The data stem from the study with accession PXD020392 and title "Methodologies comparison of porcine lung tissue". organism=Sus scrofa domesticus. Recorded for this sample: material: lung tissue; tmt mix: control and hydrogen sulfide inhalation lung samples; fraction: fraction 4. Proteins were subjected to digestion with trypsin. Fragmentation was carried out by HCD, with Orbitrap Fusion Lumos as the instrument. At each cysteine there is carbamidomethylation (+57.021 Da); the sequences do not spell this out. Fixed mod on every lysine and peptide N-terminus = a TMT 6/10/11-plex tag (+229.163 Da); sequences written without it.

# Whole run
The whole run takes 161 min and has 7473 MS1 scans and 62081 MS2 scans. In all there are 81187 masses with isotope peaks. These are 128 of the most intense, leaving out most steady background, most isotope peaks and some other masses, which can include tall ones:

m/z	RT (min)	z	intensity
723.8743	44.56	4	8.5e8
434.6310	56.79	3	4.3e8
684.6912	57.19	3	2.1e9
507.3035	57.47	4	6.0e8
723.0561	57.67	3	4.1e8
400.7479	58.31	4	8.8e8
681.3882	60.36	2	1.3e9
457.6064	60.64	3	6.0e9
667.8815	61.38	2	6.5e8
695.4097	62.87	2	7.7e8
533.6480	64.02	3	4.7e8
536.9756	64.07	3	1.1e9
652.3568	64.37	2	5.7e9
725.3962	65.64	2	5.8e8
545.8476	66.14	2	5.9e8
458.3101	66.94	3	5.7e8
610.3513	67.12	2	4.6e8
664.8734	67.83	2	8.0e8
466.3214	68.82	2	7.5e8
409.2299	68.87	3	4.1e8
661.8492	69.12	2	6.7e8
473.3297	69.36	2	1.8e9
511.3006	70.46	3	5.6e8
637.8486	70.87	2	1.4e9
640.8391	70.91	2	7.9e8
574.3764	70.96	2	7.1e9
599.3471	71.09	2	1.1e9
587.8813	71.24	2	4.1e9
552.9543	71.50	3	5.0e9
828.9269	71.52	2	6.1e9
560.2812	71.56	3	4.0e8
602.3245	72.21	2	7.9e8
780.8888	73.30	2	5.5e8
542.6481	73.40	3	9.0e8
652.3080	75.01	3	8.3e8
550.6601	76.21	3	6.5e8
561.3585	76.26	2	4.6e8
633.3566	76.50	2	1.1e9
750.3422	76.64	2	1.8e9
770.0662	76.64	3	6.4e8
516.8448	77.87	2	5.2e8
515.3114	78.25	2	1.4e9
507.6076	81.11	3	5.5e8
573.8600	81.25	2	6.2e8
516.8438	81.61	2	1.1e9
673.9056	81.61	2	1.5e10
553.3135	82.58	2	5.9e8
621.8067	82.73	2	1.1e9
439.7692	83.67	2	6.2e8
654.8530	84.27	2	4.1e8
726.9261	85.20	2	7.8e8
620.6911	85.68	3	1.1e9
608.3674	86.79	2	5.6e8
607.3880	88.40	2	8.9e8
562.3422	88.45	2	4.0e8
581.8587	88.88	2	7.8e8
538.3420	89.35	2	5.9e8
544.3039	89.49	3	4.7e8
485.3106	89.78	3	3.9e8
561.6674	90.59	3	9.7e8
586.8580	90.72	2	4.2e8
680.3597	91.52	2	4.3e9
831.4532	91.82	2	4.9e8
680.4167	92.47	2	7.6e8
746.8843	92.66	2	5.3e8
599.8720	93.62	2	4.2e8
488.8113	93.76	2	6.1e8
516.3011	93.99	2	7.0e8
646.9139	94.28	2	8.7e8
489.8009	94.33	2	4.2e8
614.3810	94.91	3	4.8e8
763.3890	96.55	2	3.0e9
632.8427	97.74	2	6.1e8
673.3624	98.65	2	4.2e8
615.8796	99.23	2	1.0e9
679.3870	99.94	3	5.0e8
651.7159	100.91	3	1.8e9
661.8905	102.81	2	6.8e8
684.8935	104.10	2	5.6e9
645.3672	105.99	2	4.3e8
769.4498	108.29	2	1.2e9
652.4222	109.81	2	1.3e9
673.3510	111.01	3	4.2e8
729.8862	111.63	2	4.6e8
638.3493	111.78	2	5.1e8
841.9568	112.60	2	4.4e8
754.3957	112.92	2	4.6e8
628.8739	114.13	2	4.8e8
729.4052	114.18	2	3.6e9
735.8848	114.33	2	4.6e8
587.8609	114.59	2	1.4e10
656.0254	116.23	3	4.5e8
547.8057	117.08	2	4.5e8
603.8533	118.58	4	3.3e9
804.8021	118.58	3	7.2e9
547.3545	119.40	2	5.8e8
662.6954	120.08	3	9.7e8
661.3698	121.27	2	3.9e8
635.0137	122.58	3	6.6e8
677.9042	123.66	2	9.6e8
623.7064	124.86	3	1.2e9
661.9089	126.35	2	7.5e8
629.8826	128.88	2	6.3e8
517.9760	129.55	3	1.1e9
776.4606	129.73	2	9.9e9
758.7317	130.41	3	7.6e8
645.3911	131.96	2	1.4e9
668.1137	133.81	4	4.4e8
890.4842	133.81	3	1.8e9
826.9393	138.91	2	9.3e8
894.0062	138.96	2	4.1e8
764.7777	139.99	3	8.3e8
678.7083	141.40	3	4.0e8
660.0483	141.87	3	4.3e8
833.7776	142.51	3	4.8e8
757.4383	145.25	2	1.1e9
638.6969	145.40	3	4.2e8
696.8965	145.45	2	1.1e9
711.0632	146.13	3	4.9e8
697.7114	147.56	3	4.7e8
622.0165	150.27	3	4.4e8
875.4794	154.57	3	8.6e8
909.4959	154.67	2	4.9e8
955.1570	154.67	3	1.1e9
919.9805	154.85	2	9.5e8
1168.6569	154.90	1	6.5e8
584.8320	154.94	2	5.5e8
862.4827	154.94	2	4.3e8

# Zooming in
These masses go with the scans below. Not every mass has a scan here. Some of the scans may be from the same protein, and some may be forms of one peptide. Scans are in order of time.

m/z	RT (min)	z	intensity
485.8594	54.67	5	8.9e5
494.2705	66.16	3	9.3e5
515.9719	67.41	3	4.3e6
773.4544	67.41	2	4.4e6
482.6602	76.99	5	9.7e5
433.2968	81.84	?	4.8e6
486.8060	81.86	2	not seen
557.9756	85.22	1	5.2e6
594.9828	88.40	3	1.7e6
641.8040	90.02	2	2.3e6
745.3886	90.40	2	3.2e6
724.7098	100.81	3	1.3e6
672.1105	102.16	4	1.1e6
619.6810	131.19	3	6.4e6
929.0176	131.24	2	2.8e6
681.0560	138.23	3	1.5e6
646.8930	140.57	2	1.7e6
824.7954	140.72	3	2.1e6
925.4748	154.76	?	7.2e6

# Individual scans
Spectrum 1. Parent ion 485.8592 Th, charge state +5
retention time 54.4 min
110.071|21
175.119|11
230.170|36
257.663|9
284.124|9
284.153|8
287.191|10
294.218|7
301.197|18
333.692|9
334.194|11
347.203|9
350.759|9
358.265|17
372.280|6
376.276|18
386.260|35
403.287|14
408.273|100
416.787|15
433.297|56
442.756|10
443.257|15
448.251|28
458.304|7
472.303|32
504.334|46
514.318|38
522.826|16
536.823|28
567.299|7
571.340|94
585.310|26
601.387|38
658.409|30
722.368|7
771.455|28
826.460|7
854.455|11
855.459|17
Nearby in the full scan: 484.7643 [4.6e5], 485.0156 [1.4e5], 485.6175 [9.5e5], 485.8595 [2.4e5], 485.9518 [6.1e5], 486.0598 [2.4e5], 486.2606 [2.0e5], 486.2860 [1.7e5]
Best match: KLDQEM(+15.99)EQLNHHTATR
Match confidence: 99%
Protein: RAD50 double strand break repair protein (RAD50, A0A287BNG5)
What each peak is:
110.071,imm(H)
175.119,y1
230.170,intact tag
284.153,y5-18(2+)
294.218,b1(2+)
347.203,y3
350.759,b2(2+)
408.273,b3(2+)
448.251,y4
472.303,b4(2+)
536.823,b5(2+)
567.299,y5-18
585.310,y5
722.368,y6

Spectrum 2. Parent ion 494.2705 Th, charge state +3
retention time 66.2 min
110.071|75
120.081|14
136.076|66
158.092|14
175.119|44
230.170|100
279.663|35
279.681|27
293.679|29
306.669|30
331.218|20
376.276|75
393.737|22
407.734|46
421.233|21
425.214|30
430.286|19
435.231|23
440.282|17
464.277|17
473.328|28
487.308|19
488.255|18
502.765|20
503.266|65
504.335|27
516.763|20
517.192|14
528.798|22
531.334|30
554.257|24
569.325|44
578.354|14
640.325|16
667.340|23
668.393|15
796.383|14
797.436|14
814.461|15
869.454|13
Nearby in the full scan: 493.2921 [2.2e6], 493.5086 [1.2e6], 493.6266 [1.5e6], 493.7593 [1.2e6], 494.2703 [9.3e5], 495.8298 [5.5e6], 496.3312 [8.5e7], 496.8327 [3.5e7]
Best match: RAEVELEYSR
Match confidence: 99%
Protein: Rho GTPase activating protein 4 (A0A8D1UQD9)
What each peak is:
136.076,imm(Y)
158.092,y1-17
175.119,y1
230.170,intact tag
293.679,b3(2+)
407.734,b5(2+)
425.214,y3
440.282,b2-17
464.277,b6(2+)
528.798,b7(2+)
554.257,y4
569.325,b3-17
667.340,y5
668.393,b4-17
796.383,y6
797.436,b5-17
814.461,b5

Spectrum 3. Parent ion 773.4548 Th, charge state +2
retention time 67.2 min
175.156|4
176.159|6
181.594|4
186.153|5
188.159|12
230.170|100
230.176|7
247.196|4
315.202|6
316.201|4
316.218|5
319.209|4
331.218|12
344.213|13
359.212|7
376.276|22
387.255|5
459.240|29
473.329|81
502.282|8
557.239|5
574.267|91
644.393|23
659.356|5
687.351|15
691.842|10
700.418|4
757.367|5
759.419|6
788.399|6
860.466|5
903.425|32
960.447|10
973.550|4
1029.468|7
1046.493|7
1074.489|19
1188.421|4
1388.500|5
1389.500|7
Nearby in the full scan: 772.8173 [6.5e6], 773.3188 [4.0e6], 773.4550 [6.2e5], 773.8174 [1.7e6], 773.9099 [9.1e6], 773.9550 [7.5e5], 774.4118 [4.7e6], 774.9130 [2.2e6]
Best match: TIQQVNQEK
Match confidence: 90%
Protein: RAD50 double strand break repair protein (RAD50, A0A287BNG5)
What each peak is:
230.170,intact tag
331.218,b1
376.276,y1
700.418,b4
Likely co-fragmented peptide: NDDITDGNPK [z=2] - b2 459.240, y2 473.329, b3 574.267, y4 644.393, b4 687.351, y5 759.419, b5 788.399, y6 860.466, b6 903.425, b7 960.447, y7 973.550, b8 1074.489

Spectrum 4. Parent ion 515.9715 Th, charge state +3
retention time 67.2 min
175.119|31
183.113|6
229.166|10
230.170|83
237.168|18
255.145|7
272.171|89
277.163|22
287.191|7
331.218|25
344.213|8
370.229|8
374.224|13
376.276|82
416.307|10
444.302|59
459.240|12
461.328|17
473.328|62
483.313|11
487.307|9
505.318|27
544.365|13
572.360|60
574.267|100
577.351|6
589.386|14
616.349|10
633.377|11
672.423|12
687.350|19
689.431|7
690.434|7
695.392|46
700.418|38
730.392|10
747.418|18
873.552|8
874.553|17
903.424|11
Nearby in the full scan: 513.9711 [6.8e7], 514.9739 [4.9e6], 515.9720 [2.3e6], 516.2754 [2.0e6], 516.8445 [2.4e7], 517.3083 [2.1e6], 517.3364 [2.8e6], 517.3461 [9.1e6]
Same neutral mass as scan 3, at another charge and at about the same time. Recurring here: that scan's b1, b4 and y1.
Best match: TIQQVNQEK
Match confidence: 99%
Protein: RAD50 double strand break repair protein (RAD50, A0A287BNG5)
What each peak is:
230.170,intact tag
331.218,b1
376.276,y1
416.307,a2
444.302,b2
487.307,y2-18
505.318,y2
544.365,a3
572.360,b3
616.349,y3-17
633.377,y3
672.423,a4
700.418,b4
730.392,y4-17
747.418,y4

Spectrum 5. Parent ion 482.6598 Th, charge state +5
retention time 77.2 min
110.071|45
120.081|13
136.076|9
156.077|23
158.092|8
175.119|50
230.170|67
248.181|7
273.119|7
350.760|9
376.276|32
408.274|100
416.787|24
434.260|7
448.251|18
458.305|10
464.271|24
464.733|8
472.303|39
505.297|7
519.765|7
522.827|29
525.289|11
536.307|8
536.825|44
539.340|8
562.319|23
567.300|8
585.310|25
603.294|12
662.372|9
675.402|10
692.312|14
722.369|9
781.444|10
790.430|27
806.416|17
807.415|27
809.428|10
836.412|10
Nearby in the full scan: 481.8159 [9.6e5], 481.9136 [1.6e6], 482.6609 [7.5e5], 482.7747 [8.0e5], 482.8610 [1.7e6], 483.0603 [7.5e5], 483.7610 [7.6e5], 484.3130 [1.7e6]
Relative to scan 1, this peptide measures about 16.00 Da lighter. Recurring here: scan 1's b2(2+), b3(2+), b4(2+), b5(2+), y1, y4, y5 and y6.
Best match: KLDQEMEQLNHHTATR
Match confidence: 99%
Protein: RAD50 double strand break repair protein (RAD50, A0A287BNG5)
What each peak is:
110.071,imm(H)
158.092,y1-17
175.119,y1
230.170,intact tag
350.760,b2(2+)
408.274,b3(2+)
448.251,y4
472.303,b4(2+)
536.825,b5(2+)
567.300,y5-18
585.310,y5
722.369,y6
836.412,y7

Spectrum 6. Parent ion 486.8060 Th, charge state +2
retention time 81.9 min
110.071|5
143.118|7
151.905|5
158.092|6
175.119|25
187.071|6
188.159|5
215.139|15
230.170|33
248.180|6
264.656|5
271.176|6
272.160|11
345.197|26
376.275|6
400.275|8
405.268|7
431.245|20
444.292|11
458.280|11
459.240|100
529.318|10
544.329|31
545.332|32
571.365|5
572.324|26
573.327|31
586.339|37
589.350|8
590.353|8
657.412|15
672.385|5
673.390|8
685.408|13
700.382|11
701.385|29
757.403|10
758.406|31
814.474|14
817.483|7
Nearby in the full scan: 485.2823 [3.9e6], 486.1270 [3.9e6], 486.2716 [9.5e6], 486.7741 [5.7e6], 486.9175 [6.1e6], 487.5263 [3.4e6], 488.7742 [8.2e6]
Best match: GLEGVIR
Match confidence: 95%
Protein: Phospholipase (PLD2, A0A8D1YQV7)
What each peak is:
158.092,y1-17
175.119,y1
230.170,intact tag
271.176,y2-17
400.275,b2
444.292,y4
529.318,b3
586.339,b4
657.412,a5
685.408,b5

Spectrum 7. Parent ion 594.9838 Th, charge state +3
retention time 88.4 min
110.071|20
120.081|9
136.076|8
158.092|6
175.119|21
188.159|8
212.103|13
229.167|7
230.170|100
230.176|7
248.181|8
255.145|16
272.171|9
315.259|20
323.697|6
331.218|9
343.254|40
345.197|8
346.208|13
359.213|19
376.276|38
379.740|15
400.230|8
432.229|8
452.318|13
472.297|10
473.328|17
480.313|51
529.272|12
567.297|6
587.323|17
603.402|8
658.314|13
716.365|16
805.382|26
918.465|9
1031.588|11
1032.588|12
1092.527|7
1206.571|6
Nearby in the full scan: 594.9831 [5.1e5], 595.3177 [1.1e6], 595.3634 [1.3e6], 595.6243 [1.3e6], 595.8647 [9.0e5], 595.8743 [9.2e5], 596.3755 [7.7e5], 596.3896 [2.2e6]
Best match: IHPNSSLFEEQPR
Match confidence: 99%
Protein: Pre-mRNA-splicing factor ATP-dependent RNA helicase DHX16 (DHX16, Q767K6)
What each peak is:
110.071,imm(H)
120.081,imm(F)
158.092,y1-17
175.119,y1
212.103,int. PN
230.170,intact tag
255.145,y2-17
272.171,y2
315.259,a1
343.254,b1
346.208,b4(2+)
400.230,y3
452.318,a2
480.313,b2
529.272,y4
658.314,y5
805.382,y6
918.465,y7
1092.527,y9
1206.571,y10

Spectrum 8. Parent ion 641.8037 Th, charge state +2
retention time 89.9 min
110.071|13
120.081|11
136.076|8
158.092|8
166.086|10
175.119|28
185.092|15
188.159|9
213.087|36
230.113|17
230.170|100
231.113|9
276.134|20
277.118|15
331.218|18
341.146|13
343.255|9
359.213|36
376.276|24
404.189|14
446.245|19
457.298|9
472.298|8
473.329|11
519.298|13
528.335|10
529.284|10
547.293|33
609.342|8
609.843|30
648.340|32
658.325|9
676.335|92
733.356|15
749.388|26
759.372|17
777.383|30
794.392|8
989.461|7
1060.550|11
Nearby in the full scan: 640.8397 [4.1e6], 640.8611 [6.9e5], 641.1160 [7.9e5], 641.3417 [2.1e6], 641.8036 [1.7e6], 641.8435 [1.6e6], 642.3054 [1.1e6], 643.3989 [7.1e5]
Best match: no peptide assigned

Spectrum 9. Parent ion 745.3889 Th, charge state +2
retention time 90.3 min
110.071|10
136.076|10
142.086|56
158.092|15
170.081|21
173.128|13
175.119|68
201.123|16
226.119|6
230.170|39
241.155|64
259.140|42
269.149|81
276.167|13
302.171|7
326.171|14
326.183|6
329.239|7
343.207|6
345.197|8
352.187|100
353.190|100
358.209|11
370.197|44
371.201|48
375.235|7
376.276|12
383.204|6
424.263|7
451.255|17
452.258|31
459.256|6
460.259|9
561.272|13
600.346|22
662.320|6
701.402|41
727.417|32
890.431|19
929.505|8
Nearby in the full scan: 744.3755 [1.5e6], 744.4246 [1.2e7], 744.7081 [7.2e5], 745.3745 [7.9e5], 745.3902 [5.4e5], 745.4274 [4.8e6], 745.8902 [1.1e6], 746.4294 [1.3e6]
Best match: DTDTLDLSGPAR
Match confidence: 99%
Protein: Pre-mRNA-splicing factor ATP-dependent RNA helicase DHX16 (DHX16, Q767K6)
What each peak is:
158.092,y1-17
175.119,y1
230.170,intact tag
326.183,y3-17
343.207,y3
345.197,b1
383.204,y4-17
561.272,b3
600.346,y6
662.320,b4
890.431,b6
929.505,y9

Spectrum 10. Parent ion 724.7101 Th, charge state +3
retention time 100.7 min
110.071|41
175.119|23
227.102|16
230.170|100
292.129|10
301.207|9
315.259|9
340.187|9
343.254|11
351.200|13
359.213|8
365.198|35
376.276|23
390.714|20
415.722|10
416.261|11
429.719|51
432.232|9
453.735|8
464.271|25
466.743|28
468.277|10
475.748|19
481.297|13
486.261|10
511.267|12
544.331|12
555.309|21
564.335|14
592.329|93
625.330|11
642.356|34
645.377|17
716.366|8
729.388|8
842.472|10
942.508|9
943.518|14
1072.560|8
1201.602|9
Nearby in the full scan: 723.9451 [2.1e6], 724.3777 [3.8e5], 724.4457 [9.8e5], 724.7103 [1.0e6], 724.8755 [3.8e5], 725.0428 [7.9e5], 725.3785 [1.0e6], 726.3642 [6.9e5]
Best match: AYQHELEETTVPEIQR
Match confidence: 99%
Protein: Pre-mRNA-splicing factor ATP-dependent RNA helicase DHX16 (DHX16, Q767K6)
What each peak is:
110.071,imm(H)
175.119,y1
227.102,int. PE
230.170,intact tag
292.129,int. YQ
301.207,b1
340.187,int. PEI
365.198,b4(2+)
416.261,y3
429.719,b5(2+)
464.271,b2
486.261,b6(2+)
564.335,a3
592.329,b3
625.330,y5-17
642.356,y5
729.388,b4
842.472,y7
943.518,y8
1072.560,y9
1201.602,y10

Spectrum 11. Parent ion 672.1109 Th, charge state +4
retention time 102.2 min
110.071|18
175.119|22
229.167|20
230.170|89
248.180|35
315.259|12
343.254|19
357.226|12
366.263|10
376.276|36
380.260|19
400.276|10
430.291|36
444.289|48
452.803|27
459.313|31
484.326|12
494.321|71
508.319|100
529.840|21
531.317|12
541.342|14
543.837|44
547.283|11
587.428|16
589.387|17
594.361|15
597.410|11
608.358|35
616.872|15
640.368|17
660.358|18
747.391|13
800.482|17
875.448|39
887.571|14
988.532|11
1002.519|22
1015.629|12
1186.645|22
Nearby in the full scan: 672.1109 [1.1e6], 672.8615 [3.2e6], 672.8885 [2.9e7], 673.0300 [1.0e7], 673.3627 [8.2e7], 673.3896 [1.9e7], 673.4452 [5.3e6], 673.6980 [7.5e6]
Best match: unidentified

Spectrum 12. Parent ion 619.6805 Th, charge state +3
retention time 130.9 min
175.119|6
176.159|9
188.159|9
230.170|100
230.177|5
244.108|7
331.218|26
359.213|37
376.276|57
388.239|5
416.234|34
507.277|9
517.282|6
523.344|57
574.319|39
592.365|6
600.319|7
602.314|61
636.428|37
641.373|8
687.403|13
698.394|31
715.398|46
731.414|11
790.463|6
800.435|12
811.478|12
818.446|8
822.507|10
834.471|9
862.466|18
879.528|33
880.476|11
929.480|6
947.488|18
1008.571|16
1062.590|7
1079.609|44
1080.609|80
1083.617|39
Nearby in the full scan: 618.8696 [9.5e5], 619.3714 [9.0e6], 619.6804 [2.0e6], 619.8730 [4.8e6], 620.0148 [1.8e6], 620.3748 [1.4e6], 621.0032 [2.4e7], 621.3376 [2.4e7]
Best match: ESATLSEVLGGPIAQR
Match confidence: 99%
Protein: Rho GTPase activating protein 4 (A0A8D1UQD9)
What each peak is:
175.119,y1
230.170,intact tag
331.218,a1
359.213,b1
517.282,b3
600.319,b4-18
641.373,y6
698.394,y7
731.414,b5
800.435,b6-18
811.478,y8
818.446,b6
929.480,b7-18
947.488,b7

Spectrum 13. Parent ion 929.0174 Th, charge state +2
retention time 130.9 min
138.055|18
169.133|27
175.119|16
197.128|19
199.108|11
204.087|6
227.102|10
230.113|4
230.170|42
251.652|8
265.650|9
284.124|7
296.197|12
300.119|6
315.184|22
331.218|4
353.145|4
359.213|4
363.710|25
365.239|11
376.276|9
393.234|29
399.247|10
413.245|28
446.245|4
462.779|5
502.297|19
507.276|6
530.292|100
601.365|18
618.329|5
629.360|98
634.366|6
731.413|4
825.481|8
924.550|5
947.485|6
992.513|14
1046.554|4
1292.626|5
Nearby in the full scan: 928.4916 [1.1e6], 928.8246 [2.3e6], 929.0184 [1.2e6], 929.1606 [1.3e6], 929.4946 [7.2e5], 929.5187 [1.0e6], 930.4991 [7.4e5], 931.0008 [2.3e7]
Same neutral mass as scan 12, at another charge and at about the same time. Recurring here: that scan's b1, b5, b7 and y1.
Best match: ESATLSEVLGGPIAQR
Match confidence: 90%
Protein: Rho GTPase activating protein 4 (A0A8D1UQD9)
What each peak is:
175.119,y1
230.170,intact tag
331.218,a1
359.213,b1
446.245,b2
618.329,b4
731.413,b5
947.485,b7
1046.554,b8
Likely co-fragmented peptide: YHVPVVVVPEGSPSDTQEQAFLR [z=3] - b2 530.292, b3 629.360, y5 634.366, b5 825.481, b6 924.550, y8 992.513

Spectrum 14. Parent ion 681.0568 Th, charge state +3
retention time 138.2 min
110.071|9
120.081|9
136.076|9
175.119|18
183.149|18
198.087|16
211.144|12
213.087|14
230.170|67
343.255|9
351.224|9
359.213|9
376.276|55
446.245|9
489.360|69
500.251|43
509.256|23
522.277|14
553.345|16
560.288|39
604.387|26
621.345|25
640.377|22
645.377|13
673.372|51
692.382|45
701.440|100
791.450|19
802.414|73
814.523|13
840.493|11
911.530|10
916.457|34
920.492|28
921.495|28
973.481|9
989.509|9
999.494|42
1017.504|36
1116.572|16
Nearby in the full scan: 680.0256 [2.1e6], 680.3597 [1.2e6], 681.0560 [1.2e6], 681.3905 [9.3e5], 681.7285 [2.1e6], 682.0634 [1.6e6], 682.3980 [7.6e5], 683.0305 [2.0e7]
Best match: EYVAVEPLATVSPPLAR
Match confidence: 99%
Protein: Phospholipase (PLD2, A0A8D1YQV7)
What each peak is:
136.076,imm(Y)
175.119,y1
230.170,intact tag
359.213,b1
522.277,b2
553.345,y5
621.345,b3
640.377,y6
692.382,b4
791.450,b5
840.493,y8
911.530,y9
920.492,b6
921.495,b6 isotope
Likely co-fragmented peptide: SENLENTVIIPDIK [z=3] - y1 376.276, b2 446.245, y2 489.360, b3 560.288, y3 604.387, b4 673.372, y4 701.440, b5 802.414, y5 814.523, b6 916.457, b7 1017.504, b8 1116.572

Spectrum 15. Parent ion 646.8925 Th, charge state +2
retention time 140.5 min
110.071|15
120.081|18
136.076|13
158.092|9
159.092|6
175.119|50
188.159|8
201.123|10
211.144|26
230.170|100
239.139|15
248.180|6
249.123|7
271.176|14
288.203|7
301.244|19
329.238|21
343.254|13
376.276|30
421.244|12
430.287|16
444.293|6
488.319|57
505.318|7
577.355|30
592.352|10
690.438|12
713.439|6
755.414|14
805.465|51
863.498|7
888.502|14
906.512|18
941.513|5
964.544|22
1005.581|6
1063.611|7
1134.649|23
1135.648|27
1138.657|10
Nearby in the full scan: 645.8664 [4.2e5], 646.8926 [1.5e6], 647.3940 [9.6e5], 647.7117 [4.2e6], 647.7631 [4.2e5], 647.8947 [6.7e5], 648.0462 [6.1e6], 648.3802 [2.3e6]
Best match: VTFIDTVLR
Match confidence: 99%
Protein: Autophagy related 2-like protein B (ATG2B, D7RA36)
What each peak is:
120.081,imm(F)
158.092,y1-17
175.119,y1
201.123,int. TV
230.170,intact tag
249.123,int. TF
271.176,y2-17
288.203,y2
301.244,a1
329.238,b1
430.287,b2
488.319,y4
577.355,b3
690.438,b4
805.465,b5
863.498,y7
888.502,b6-18
906.512,b6
964.544,y8
1005.581,b7

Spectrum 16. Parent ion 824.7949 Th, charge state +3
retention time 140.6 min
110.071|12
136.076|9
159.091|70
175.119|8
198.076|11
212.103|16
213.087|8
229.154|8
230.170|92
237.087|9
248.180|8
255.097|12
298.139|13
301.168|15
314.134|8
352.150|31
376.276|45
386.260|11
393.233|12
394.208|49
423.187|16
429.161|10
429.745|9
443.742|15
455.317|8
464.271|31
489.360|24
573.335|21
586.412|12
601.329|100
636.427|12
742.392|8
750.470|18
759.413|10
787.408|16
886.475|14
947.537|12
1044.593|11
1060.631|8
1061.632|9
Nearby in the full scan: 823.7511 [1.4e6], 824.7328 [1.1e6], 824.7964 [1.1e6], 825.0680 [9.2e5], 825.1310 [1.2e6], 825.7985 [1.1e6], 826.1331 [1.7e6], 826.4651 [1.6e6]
Best match: YAHWVVSQPPDTYLKPL
Match confidence: 90%
Protein: Transportin-1 (TNPO1, A0A4X1UAB7)
What each peak is:
110.071,imm(H)
136.076,imm(Y)
159.091,imm(W)
213.087,int. PD
229.154,y2
230.170,intact tag
301.168,b3(2+)
314.134,int. PDT
393.233,b1
394.208,b4(2+)
443.742,b5(2+)
455.317,int. KP
464.271,b2
573.335,a3
586.412,y3
601.329,b3
759.413,a4
787.408,b4
886.475,b5
947.537,int. PDTYLK
1060.631,y7-18
1061.632,y7-18 isotope

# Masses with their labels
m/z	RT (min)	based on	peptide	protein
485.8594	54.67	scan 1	KLDQEM(+15.99)EQLNHHTATR	RAD50
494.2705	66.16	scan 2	RAEVELEYSR	Rho GTPase activating protein 4 (A0A8D1UQD9)
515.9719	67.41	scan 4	TIQQVNQEK	RAD50
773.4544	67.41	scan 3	TIQQVNQEK	RAD50
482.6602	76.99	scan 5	KLDQEMEQLNHHTATR	RAD50
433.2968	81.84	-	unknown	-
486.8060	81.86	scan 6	GLEGVIR	PLD2
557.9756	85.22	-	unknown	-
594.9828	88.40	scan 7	IHPNSSLFEEQPR	DHX16
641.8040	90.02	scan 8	unknown	-
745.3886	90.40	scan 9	DTDTLDLSGPAR	DHX16
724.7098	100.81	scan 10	AYQHELEETTVPEIQR	DHX16
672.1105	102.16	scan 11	unknown	-
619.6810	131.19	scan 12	ESATLSEVLGGPIAQR	Rho GTPase activating protein 4 (A0A8D1UQD9)
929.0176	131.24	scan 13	ESATLSEVLGGPIAQR	Rho GTPase activating protein 4 (A0A8D1UQD9)
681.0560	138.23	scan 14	EYVAVEPLATVSPPLAR	PLD2
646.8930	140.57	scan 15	VTFIDTVLR	ATG2B
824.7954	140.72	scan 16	YAHWVVSQPPDTYLKPL	TNPO1
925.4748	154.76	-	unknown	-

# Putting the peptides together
- Scans 1, 3, 4 and 5: 2 peptides of RAD50 double strand break repair protein (RAD50, A0A287BNG5). These scans cover residues 566-581 and 870-878 of its 1358 residues.
- Scans 2, 12 and 13: 2 peptides of Rho GTPase activating protein 4 (A0A8D1UQD9). These scans cover residues 56-65 and 142-157 of its 981 residues.
- Scans 6 and 14: 2 peptides of Phospholipase (PLD2, A0A8D1YQV7). These scans cover residues 204-210 and 877-893 of its 933 residues.
- Scans 7, 9 and 10: 3 peptides of Pre-mRNA-splicing factor ATP-dependent RNA helicase DHX16 (DHX16, Q767K6). These scans cover residues 49-60, 746-761 and 974-986 of its 1045 residues.